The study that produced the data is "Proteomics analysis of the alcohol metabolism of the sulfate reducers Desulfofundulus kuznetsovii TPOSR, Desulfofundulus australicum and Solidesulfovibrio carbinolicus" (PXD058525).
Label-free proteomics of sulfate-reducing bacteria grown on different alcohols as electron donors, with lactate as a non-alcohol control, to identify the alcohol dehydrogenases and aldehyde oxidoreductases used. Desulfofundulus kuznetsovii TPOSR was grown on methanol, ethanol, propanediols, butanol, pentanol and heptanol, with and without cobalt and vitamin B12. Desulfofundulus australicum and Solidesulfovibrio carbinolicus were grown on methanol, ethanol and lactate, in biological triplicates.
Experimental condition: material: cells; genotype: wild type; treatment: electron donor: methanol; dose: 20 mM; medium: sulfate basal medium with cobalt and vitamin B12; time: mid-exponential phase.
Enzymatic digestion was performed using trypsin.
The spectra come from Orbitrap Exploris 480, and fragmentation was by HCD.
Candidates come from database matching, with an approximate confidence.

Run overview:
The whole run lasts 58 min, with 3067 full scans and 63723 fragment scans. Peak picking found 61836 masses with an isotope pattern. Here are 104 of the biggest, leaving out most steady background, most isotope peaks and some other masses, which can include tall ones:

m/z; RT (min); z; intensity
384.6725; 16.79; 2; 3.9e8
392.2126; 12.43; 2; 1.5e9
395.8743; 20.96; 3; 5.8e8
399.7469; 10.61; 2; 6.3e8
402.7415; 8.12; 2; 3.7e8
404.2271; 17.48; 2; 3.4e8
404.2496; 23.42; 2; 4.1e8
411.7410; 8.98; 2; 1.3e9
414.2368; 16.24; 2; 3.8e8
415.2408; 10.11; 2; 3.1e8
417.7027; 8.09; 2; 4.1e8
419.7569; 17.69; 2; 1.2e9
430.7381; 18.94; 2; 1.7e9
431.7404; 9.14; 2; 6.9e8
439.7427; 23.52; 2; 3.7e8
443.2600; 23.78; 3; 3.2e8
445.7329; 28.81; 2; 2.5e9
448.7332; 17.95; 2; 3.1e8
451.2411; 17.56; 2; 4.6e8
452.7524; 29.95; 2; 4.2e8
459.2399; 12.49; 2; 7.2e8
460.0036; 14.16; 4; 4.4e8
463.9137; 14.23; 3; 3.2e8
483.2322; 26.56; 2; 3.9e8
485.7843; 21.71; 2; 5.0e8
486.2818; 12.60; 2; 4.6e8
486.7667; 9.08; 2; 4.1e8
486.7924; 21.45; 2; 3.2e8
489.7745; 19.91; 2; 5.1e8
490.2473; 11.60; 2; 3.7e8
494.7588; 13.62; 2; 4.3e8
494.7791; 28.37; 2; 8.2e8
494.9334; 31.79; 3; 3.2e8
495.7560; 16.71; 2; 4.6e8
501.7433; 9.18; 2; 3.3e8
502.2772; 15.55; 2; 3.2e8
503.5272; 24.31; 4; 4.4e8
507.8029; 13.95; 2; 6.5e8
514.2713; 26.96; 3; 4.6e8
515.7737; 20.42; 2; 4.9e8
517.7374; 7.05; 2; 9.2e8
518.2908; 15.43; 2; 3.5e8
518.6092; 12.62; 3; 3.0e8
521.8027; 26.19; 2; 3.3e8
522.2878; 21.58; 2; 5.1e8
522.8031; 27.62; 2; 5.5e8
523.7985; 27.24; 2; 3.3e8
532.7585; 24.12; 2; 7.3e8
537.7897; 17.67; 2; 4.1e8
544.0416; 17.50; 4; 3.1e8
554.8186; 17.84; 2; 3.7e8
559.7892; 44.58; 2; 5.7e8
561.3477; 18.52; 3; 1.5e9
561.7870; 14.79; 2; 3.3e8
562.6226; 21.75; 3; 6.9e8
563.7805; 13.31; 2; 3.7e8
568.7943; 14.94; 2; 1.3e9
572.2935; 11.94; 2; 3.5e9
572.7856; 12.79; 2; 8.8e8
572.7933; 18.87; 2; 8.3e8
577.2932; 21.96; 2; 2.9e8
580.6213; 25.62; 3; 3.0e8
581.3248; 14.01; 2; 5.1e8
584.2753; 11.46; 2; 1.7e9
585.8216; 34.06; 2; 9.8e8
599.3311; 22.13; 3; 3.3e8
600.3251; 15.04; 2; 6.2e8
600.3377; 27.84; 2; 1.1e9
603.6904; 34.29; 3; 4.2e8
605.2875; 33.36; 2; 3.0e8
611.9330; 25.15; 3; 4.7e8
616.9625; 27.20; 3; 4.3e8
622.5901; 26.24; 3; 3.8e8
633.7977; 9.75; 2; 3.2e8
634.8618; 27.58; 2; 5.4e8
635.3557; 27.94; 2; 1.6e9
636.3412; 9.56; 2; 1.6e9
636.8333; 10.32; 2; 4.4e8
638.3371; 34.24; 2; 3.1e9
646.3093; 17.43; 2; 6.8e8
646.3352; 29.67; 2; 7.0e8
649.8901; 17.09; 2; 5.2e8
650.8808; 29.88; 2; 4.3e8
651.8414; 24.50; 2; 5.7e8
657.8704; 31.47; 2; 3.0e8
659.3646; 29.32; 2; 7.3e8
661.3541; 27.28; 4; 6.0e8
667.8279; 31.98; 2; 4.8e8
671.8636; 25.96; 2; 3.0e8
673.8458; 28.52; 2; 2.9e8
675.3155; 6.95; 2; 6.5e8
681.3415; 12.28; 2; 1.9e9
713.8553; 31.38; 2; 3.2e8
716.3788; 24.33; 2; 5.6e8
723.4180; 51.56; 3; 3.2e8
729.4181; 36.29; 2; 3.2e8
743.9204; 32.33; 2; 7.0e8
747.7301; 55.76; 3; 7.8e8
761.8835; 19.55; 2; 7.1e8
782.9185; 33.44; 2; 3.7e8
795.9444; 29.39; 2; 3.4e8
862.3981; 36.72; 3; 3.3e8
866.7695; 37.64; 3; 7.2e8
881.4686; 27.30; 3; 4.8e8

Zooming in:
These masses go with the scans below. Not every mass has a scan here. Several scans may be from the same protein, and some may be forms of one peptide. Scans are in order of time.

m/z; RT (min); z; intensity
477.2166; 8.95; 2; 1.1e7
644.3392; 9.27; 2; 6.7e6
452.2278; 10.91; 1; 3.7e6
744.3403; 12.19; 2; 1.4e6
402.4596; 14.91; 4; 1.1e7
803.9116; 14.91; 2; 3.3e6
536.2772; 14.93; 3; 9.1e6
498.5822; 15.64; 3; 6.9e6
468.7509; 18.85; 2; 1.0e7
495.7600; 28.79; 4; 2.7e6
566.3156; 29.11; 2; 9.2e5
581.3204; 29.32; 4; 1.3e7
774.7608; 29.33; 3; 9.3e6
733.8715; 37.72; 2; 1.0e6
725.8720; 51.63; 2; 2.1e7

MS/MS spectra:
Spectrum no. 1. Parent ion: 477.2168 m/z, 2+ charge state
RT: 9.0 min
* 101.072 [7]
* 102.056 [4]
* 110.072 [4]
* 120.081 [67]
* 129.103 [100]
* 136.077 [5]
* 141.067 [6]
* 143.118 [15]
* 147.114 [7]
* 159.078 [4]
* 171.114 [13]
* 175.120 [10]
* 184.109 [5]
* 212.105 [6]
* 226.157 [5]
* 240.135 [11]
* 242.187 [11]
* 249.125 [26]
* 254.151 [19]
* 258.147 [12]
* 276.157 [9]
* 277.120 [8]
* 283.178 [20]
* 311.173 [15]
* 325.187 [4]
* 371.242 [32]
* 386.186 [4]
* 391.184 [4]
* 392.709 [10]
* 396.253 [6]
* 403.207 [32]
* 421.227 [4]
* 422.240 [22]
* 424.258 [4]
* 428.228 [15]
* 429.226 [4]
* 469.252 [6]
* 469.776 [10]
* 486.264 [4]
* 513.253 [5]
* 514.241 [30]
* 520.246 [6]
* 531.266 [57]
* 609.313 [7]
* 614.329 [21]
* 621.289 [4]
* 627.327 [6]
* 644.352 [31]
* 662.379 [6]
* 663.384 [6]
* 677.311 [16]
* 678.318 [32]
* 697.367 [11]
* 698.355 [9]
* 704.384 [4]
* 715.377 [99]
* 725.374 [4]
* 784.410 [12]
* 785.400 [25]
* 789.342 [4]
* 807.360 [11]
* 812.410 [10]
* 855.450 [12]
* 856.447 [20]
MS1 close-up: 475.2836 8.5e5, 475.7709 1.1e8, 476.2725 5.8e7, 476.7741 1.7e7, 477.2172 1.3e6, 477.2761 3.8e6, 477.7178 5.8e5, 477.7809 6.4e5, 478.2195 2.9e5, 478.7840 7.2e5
Annotation: immonium E at 102.056 | immonium F at 120.081 | y1-H2O at 129.103 | y1 at 147.114 | a2 at 249.125 | y2-H2O at 258.147 | y2 at 276.157 | b2 at 277.120 | y3 at 391.184 | y7 at 677.311
Proposed sequence: FEGTGADEK, high
Protein: GDP-mannose 4,6-dehydratase (gmd, A0A4P6HLG2, Solidesulfovibrio carbinolicus)

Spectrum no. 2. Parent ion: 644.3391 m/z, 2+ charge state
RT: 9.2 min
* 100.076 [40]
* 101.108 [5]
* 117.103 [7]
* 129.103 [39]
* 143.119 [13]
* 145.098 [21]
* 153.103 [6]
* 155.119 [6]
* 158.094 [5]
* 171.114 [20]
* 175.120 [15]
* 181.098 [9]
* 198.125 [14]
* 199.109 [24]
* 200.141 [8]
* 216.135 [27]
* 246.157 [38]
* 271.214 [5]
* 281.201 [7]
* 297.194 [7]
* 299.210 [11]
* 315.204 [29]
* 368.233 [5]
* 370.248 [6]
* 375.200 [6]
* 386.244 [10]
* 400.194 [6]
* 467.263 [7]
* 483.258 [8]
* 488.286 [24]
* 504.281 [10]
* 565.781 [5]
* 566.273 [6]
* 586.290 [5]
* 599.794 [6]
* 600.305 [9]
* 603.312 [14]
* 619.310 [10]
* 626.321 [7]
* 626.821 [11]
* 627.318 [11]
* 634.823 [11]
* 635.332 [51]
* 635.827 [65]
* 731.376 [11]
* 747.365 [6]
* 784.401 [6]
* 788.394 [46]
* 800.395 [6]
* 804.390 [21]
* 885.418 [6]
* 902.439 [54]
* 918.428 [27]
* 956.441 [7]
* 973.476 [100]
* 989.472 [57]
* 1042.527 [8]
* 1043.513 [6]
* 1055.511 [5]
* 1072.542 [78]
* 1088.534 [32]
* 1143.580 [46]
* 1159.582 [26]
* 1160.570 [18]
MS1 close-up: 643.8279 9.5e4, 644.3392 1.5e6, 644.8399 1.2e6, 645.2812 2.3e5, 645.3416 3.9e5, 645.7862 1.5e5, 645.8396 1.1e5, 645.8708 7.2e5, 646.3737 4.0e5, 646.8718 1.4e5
Annotation: none
Proposed sequence: unassigned

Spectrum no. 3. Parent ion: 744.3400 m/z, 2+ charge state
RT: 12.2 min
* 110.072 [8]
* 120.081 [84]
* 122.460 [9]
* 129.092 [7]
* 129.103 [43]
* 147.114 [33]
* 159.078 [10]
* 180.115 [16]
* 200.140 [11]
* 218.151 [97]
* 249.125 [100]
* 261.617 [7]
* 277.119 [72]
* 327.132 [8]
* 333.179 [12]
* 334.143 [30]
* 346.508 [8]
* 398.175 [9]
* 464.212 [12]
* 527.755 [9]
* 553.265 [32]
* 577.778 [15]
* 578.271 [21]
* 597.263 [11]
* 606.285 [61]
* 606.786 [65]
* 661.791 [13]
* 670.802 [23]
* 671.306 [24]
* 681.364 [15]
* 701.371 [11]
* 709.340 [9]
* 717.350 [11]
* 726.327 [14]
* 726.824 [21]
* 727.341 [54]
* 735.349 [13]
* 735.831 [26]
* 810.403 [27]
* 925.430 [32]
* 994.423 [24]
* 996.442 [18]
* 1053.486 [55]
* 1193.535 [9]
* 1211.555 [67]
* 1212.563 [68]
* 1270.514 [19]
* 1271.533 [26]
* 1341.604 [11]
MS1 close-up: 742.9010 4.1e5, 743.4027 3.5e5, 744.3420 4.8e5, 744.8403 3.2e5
Compared with scan 1, this peptide measures about 534.25 Da heavier. Recurring here: that scan's b2 and y1. Shifted by that mass: that scan's y2 to 810.403 (y7 here), y3 to 925.430 (y8 here), y7 to 1211.555 (y12 here).
Annotation: immonium F at 120.081 | y1-H2O at 129.103 | y1 at 147.114 | int(GT) at 159.078 | y2-H2O at 200.140 | y2 at 218.151 | a2 at 249.125 | b2 at 277.119 | y3 at 333.179 | b3 at 334.143 | y5 at 553.265 | y11++ at 577.778 | y12++ at 606.285 | y12++ 13C at 606.786 | y13-H2O++ at 661.791 | y13++ at 670.802 | y13++ 13C at 671.306 | y6 at 681.364 | precursor-NH3++ at 735.831 | y7 at 810.403 | y8 at 925.430 | y10 at 1053.486 | y12-H2O at 1193.535 | y12 at 1211.555 | y12 13C at 1212.563 | b12 at 1270.514
Proposed sequence: FEGTGADEKGYDAK, high
Protein: GDP-mannose 4,6-dehydratase (gmd, A0A4P6HLG2, Solidesulfovibrio carbinolicus)

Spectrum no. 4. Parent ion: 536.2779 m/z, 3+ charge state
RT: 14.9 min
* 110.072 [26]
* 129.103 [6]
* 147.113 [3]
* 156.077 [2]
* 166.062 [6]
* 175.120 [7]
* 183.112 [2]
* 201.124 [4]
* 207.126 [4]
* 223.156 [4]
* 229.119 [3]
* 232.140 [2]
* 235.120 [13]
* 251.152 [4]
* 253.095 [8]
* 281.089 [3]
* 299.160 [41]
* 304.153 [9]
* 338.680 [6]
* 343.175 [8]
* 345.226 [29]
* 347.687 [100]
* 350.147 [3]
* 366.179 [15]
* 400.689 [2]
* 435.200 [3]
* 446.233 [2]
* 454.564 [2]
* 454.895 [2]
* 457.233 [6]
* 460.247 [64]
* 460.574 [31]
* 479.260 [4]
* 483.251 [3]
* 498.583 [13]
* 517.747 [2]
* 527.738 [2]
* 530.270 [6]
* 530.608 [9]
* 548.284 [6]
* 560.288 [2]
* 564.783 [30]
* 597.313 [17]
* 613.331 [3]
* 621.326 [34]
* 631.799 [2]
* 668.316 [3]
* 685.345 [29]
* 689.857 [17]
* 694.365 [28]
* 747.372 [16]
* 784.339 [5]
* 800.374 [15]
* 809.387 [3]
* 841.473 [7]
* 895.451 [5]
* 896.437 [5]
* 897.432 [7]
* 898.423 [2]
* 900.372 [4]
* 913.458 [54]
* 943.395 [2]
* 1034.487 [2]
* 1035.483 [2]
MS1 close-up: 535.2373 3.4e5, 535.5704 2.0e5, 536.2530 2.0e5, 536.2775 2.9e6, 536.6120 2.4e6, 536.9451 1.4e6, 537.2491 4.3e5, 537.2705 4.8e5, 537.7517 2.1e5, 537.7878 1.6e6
Annotation: immonium H at 110.072 | y1 at 175.120 | a2 at 201.124 | int(PH-CO) at 207.126 | int(HL-CO) at 223.156 | b2 at 229.119 | y2 at 232.140 | int(PH) at 235.120 | int(HL) at 251.152 | int(DH) at 253.095 | y5++ at 299.160 | y6-H2O++ at 338.680 | y3 at 345.226 | y6++ at 347.687 | int(DPH) at 350.147 | b3 at 366.179 | int(YRD) at 435.200 | b7++ at 457.233 | b4 at 479.260 | y8++ at 483.251 | y12+++ at 498.583 | precursor-H2O+++ at 530.270 | precursor-H2O+++ 13C at 530.608 | int(LYRD) at 548.284 | y9++ at 564.783 | y5 at 597.313 | y10++ at 621.326 | b10++ at 631.799 | y11++ at 689.857 | y6 at 694.365 | y12++ at 747.372 | y7 at 809.387 | b7-H2O at 895.451 | b7-NH3 at 896.437 | b7 at 913.458
Proposed sequence: IDHLYRDPHDIGR, high
Protein: GDP-mannose 4,6-dehydratase (gmd, A0A4P6HLG2, Solidesulfovibrio carbinolicus)

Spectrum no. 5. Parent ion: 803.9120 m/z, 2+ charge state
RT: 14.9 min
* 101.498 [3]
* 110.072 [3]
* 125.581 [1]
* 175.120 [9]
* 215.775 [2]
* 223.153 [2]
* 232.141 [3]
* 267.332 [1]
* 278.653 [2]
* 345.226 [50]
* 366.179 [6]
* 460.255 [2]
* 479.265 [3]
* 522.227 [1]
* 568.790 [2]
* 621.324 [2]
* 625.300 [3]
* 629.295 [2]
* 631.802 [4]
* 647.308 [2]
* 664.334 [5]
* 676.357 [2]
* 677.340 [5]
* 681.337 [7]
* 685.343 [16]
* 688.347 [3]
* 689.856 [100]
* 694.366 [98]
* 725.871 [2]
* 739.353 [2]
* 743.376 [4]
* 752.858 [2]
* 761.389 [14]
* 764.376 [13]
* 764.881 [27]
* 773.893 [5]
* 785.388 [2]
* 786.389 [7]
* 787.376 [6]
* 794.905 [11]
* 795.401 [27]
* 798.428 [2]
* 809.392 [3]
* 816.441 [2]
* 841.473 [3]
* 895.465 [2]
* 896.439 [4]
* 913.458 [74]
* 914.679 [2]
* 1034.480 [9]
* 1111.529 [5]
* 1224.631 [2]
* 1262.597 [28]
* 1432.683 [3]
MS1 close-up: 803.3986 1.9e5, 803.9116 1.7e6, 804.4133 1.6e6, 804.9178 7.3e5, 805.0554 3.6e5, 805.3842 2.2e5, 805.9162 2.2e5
Same neutral mass as scan 4, at another charge and at about the same time. Recurring here: scan 4's b10++, y1, y2, y3, y6, y7, y10++ and y11++.
Annotation: immonium H at 110.072 | y1 at 175.120 | y2 at 232.141 | y3 at 345.226 | b3 at 366.179 | y4 at 460.255 | b4 at 479.265 | y10++ at 621.324 | b10++ at 631.802 | y6-H2O at 676.357 | y6-NH3 at 677.340 | y11-NH3++ at 681.337 | b11++ at 688.347 | y11++ at 689.856 | y6 at 694.366 | precursor-H2O++ at 794.905 | precursor-NH3++ at 795.401 | b6 at 798.428 | y7 at 809.392 | b7-NH3 at 896.439 | b7 at 913.458 | y9-NH3 at 1111.529 | b10 at 1262.597
Proposed sequence: IDHLYRDPHDIGR, high
Protein: GDP-mannose 4,6-dehydratase (gmd, A0A4P6HLG2, Solidesulfovibrio carbinolicus)

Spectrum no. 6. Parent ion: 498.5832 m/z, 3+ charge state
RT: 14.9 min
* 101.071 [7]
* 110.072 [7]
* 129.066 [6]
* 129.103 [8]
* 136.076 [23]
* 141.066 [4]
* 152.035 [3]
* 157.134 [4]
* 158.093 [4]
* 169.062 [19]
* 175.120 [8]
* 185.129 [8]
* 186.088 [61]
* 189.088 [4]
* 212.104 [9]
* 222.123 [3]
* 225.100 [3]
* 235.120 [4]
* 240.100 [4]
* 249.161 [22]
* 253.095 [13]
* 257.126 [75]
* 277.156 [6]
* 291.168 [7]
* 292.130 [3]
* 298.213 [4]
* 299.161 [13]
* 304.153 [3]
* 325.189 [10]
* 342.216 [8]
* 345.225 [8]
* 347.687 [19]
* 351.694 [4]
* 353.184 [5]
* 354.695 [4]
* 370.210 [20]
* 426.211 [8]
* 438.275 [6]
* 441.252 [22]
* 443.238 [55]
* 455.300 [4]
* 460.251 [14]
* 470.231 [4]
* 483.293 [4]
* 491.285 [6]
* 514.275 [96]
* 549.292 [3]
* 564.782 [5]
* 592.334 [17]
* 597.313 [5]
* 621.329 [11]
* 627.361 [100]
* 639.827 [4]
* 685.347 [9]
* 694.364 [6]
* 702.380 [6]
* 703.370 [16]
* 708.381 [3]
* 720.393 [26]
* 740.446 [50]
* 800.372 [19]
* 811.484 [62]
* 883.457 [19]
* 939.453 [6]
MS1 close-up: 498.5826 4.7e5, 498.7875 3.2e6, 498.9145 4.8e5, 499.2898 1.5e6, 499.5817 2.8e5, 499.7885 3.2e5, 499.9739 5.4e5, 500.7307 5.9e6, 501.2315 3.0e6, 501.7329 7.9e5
Against scan 5, the neutral mass is about 113.08 Da lighter. Shared peaks include that scan's y1, y3, y4, y6 and y10++. Moved by the same mass: that scan's b3 to 253.095 (b2 here), b6 to 685.347 (b5 here), b7 to 800.372 (b6 here).
Annotation: immonium H at 110.072 | immonium Y at 136.076 | y1-NH3 at 158.093 | y1 at 175.120 | a2 at 225.100 | b2 at 253.095 | y5++ at 299.161 | y3 at 345.225 | y6++ at 347.687 | y4 at 460.251 | y9++ at 564.782 | y5 at 597.313 | y10++ at 621.329 | b5 at 685.347 | y6 at 694.364 | b6 at 800.372
Proposed sequence: DHLYRDPHDIGR, high
Protein: GDP-mannose 4,6-dehydratase (gmd, A0A4P6HLG2, Solidesulfovibrio carbinolicus)

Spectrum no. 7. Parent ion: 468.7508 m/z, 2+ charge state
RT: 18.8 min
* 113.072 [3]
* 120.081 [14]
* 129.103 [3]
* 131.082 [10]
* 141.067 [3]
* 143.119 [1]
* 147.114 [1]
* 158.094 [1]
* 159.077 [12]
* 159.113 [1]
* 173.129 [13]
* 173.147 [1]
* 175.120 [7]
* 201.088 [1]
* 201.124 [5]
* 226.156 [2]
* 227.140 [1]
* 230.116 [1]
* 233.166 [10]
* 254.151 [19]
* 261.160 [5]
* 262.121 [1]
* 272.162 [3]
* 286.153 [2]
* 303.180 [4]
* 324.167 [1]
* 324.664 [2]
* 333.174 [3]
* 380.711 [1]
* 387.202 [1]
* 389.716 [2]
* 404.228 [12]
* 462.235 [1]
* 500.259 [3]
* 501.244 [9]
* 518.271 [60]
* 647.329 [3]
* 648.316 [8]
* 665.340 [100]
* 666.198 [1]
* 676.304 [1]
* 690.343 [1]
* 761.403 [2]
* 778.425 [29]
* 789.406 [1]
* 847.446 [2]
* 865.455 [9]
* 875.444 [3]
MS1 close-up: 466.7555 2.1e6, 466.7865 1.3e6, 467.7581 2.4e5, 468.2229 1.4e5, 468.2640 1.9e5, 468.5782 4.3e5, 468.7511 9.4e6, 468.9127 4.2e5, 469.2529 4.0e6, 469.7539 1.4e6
Annotation: immonium F at 120.081 | a2 at 131.082 | b2-H2O at 141.067 | y1-NH3 at 158.094 | b2 at 159.077 | int(SL-CO) at 173.129 | y1 at 175.120 | int(SL) at 201.124 | int(TQ) at 230.116 | int(LF-CO) at 233.166 | b3-H2O at 254.151 | int(LF) at 261.160 | int(FN) at 262.121 | b3 at 272.162 | y2-NH3 at 286.153 | y2 at 303.180 | y5-H2O++ at 324.167 | y5-NH3++ at 324.664 | y5++ at 333.174 | y6-H2O++ at 380.711 | y3-NH3 at 387.202 | y6++ at 389.716 | y3 at 404.228 | int(SLFN) at 462.235 | y4-H2O at 500.259 | y4-NH3 at 501.244 | y4 at 518.271 | y5-H2O at 647.329 | y5-NH3 at 648.316 | y5 at 665.340 | y6-NH3 at 761.403 | y6 at 778.425 | y7-H2O at 847.446 | y7 at 865.455
Proposed sequence: ASLFNTQR, high
Protein: GDP-mannose 4,6-dehydratase (gmd, A0A4P6HLG2, Solidesulfovibrio carbinolicus)

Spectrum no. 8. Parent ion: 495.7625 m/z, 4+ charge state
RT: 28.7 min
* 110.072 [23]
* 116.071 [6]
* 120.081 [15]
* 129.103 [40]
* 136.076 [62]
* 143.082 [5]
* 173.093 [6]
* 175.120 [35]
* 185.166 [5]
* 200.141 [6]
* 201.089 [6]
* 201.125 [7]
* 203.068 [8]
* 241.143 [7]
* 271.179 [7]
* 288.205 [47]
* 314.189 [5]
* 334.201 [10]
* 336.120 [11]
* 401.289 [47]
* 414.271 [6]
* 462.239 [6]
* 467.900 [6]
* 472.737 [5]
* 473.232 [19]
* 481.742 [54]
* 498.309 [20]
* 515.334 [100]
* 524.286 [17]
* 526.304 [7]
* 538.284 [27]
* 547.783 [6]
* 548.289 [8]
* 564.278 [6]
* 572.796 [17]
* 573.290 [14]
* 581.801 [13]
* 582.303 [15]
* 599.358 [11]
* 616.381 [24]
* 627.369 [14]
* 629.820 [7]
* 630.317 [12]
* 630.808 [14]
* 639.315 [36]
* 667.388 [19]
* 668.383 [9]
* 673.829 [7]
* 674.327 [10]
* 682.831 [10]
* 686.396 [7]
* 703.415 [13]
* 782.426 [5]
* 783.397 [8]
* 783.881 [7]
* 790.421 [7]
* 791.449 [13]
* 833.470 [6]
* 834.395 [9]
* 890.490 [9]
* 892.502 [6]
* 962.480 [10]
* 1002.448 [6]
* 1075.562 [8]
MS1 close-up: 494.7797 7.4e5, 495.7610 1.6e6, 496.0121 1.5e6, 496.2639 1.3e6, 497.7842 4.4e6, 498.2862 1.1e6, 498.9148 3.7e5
Annotation: immonium H at 110.072 | immonium F at 120.081 | immonium Y at 136.076 | y1 at 175.120 | int(LS) at 201.125 | int(SD) at 203.068 | y2-NH3 at 271.179 | y2 at 288.205 | b5++ at 314.189 | int(YGD) at 336.120 | y3 at 401.289 | b8-H2O++ at 472.737 | b8-NH3++ at 473.232 | b8++ at 481.742 | y4-NH3 at 498.309 | y4 at 515.334 | b9++ at 538.284 | b10-H2O++ at 572.796 | b10-NH3++ at 573.290 | b10++ at 581.801 | b10++ 13C at 582.303 | y5-NH3 at 599.358 | y5 at 616.381 | b5 at 627.369 | b11++ at 639.315 | b12-H2O++ at 673.829 | b12-H2O++ 13C at 674.327 | b12++ at 682.831 | y6 at 703.415 | b8 at 962.480 | b9 at 1075.562
Proposed sequence: KFTLHYGDLSDSTNLIR, high
Protein: GDP-mannose 4,6-dehydratase (gmd, A0A4P6HLG2, Solidesulfovibrio carbinolicus)

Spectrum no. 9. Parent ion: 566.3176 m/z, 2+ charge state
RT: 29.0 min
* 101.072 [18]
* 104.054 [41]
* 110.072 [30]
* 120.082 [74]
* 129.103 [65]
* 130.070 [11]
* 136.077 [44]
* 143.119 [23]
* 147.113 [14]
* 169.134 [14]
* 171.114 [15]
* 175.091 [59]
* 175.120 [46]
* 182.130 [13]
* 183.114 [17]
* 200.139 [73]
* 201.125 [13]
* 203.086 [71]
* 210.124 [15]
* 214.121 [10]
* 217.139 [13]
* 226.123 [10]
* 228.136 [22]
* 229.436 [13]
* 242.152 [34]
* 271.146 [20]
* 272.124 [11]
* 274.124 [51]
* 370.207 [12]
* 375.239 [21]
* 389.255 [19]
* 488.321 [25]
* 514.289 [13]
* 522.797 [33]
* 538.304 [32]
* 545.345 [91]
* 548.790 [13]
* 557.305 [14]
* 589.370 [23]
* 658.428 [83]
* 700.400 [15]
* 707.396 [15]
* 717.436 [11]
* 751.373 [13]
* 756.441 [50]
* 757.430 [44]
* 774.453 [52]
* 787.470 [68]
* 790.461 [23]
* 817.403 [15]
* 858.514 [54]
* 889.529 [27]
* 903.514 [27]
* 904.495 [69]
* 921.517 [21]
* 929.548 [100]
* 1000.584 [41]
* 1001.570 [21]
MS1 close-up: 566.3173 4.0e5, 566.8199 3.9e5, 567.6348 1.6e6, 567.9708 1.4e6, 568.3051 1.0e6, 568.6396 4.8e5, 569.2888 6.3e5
Annotation: immonium M at 104.054 | int(LG-CO) at 143.119 | int(LG) at 171.114 | a2 at 175.091 | y1 at 175.120 | int(IS-H2O) at 183.114 | int(IS) at 201.125 | b2 at 203.086 | int(AAA) at 214.121 | int(AAE) at 272.124 | b3 at 274.124 | y3 at 375.239 | y4 at 488.321 | y5 at 545.345 | precursor-H2O++ at 557.305 | y6 at 658.428 | y7 at 787.470 | y8 at 858.514 | y9 at 929.548 | y10 at 1000.584
Proposed sequence: MAAAELGISIR, high
Protein: GDP-mannose 4,6-dehydratase (gmd, A0A4P6HLG2, Solidesulfovibrio carbinolicus)

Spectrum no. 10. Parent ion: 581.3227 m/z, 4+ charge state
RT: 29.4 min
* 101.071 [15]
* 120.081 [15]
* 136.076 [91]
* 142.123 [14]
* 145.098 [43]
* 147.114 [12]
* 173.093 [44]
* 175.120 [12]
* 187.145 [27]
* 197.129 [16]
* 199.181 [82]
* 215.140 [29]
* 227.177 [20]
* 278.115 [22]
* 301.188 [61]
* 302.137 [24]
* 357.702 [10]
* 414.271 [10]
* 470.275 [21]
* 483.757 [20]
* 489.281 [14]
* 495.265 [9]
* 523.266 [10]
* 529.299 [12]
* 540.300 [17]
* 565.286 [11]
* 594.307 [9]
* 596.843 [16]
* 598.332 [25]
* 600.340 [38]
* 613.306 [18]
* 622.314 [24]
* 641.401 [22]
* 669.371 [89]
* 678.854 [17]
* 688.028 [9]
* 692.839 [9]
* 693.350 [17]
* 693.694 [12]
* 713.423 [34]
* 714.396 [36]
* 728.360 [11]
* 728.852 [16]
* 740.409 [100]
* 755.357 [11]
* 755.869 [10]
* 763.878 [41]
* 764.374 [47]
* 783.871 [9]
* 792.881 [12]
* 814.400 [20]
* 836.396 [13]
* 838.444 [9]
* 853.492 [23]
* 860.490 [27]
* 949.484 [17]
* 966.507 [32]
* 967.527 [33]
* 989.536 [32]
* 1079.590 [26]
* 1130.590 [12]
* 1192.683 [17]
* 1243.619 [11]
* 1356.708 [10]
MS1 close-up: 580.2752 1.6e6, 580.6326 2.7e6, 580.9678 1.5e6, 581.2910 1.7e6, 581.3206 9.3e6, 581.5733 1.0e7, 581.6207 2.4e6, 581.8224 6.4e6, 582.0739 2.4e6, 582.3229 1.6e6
Annotation: immonium Q at 101.071 | immonium Y at 136.076 | y1 at 147.114 | a2 at 199.181 | b2 at 227.177 | y4 at 470.275 | b9++ at 540.300 | b10++ at 596.843 | y5 at 598.332 | y6 at 669.371 | y7 at 740.409 | y8 at 853.492 | b9 at 1079.590 | y10 at 1130.590 | b10 at 1192.683
Proposed sequence: IIQQVRPDEIYNLAAQSHVK, high
Protein: GDP-mannose 4,6-dehydratase (gmd, A0A4P6HLG2, Solidesulfovibrio carbinolicus)
Probable co-eluting peptide: TAEFLADIPGK [z=2] - b2 at 173.093 | y3 at 301.188 | b3 at 302.137 | y4 at 414.271 | y5 at 529.299 | y6 at 600.340 | y7 at 713.423 | y8 at 860.490 | y9 at 989.536

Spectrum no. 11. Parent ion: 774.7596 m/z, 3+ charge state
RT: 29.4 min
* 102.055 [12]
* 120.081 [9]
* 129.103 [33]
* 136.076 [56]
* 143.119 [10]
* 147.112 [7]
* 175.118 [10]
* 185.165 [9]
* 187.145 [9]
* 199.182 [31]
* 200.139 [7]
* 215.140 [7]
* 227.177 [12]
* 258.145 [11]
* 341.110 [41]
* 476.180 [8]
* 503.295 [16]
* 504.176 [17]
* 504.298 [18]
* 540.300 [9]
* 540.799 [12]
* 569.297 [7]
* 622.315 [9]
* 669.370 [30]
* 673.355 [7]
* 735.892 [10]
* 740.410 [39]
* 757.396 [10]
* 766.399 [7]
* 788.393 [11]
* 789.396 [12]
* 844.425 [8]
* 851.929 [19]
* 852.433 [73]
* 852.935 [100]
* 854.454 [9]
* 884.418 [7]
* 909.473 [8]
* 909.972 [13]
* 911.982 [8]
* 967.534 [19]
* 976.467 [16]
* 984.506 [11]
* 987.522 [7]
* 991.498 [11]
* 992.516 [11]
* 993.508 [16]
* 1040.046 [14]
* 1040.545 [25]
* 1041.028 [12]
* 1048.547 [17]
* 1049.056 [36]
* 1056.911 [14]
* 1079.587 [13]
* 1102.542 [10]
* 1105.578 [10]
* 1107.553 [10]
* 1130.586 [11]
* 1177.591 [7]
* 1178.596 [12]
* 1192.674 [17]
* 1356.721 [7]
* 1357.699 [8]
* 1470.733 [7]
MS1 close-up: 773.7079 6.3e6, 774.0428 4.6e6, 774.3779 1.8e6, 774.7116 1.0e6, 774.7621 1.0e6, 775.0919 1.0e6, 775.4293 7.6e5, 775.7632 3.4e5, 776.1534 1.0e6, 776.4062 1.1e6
The same neutral mass as scan 10, in a different charge state and at about the same time. Recurring here: scan 10's b2, b9, b9++, b10, y1, y6, y7 and y10.
Annotation: immonium E at 102.055 | y1-H2O at 129.103 | immonium Y at 136.076 | y1 at 147.112 | a2 at 199.182 | b2 at 227.177 | b9++ at 540.300 | b9++ 13C at 540.799 | y6 at 669.370 | y7 at 740.410 | b15-NH3++ at 854.454 | y16-NH3++ at 911.982 | y9 at 967.534 | y17++ at 984.506 | y18-NH3++ at 1040.046 | y18-NH3++ 13C at 1040.545 | y18++ at 1048.547 | y18++ 13C at 1049.056 | b9 at 1079.587 | y10 at 1130.586 | b10 at 1192.674 | y13-NH3 at 1470.733
Proposed sequence: IIQQVRPDEIYNLAAQSHVK, fairly high
Protein: GDP-mannose 4,6-dehydratase (gmd, A0A4P6HLG2, Solidesulfovibrio carbinolicus)

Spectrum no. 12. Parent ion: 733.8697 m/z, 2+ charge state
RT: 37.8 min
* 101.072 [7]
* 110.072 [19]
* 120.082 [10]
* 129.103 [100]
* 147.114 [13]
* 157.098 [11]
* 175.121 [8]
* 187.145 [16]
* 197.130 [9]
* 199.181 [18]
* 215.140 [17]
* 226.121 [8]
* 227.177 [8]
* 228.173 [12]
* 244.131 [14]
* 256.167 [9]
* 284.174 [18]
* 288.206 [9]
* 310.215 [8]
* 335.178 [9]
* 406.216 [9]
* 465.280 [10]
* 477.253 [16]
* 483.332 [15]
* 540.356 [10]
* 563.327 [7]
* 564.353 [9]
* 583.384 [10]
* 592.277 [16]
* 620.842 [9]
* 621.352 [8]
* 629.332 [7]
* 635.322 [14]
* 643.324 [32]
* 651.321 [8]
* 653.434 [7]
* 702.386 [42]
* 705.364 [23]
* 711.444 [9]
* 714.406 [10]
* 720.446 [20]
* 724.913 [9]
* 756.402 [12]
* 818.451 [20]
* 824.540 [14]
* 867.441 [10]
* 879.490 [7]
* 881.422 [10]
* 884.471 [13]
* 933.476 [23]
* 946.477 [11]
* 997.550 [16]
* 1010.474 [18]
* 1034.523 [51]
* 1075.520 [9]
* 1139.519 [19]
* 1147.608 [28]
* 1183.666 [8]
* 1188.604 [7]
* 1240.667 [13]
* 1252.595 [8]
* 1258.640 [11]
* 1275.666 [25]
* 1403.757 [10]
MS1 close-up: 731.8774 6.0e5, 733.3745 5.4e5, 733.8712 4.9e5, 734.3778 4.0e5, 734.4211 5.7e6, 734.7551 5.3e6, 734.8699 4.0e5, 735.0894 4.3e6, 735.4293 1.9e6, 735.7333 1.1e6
Annotation: y1 at 175.121 | a2 at 187.145 | b2-H2O at 197.130 | b2 at 215.140 | b3-H2O at 310.215 | y5 at 635.322 | y7 at 881.422 | b8 at 933.476 | y8-CH4SO at 946.477 | y8 at 1010.474 | y9-CH4SO at 1075.520 | y9 at 1139.519 | y10-CH4SO at 1188.604 | y10 at 1252.595
Proposed sequence: ITLEEM[+15.9949]VTEMVR, medium / ITLEEMVTEM[+15.9949]VR, very low
Positional isomers that this scan does not fully resolve.
Protein: GDP-mannose 4,6-dehydratase (gmd, A0A4P6HLG2, Solidesulfovibrio carbinolicus)

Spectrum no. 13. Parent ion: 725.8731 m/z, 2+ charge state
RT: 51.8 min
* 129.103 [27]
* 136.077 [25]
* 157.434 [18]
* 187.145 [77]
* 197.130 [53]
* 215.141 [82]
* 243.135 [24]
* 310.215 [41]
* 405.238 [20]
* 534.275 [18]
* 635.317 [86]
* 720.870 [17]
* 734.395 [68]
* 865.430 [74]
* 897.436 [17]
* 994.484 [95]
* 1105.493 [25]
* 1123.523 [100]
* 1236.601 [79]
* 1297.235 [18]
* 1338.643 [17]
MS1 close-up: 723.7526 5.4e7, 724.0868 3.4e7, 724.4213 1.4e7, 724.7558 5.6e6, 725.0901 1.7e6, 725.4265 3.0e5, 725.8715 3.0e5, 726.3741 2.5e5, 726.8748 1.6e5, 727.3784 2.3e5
Annotation: a2 at 187.145 | b2-H2O at 197.130 | b2 at 215.141 | int(LE) at 243.135 | b3-H2O at 310.215 | y3 at 405.238 | y4 at 534.275 | y5 at 635.317 | y6 at 734.395 | y7 at 865.430 | y8 at 994.484 | y9-H2O at 1105.493 | y9 at 1123.523 | y10 at 1236.601
Proposed sequence: ITLEEMVTEMVR, high
Protein: GDP-mannose 4,6-dehydratase (gmd, A0A4P6HLG2, Solidesulfovibrio carbinolicus)

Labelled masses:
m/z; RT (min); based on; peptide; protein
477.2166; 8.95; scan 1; FEGTGADEK; gmd
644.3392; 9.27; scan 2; unknown; -
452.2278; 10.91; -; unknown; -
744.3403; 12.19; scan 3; FEGTGADEKGYDAK; gmd
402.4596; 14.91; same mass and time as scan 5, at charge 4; IDHLYRDPHDIGR; gmd
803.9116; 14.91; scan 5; IDHLYRDPHDIGR; gmd
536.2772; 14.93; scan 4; IDHLYRDPHDIGR; gmd
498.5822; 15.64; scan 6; DHLYRDPHDIGR; gmd
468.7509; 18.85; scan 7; ASLFNTQR; gmd
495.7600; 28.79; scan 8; KFTLHYGDLSDSTNLIR; gmd
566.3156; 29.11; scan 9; MAAAELGISIR; gmd
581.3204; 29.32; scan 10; IIQQVRPDEIYNLAAQSHVK; gmd
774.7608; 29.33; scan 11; IIQQVRPDEIYNLAAQSHVK; gmd
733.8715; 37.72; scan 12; ITLEEM[+15.9949]VTEMVR (site uncertain); gmd
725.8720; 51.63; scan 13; ITLEEMVTEMVR; gmd

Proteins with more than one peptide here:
- Scans 1, 3, 4, 5, 6, 7, 8, 9, 10, 11, 12 and 13: 9 peptides of GDP-mannose 4,6-dehydratase (gmd, A0A4P6HLG2, Solidesulfovibrio carbinolicus). These scans cover residues 37-94, 266-290 and 328-339 of its 363 residues.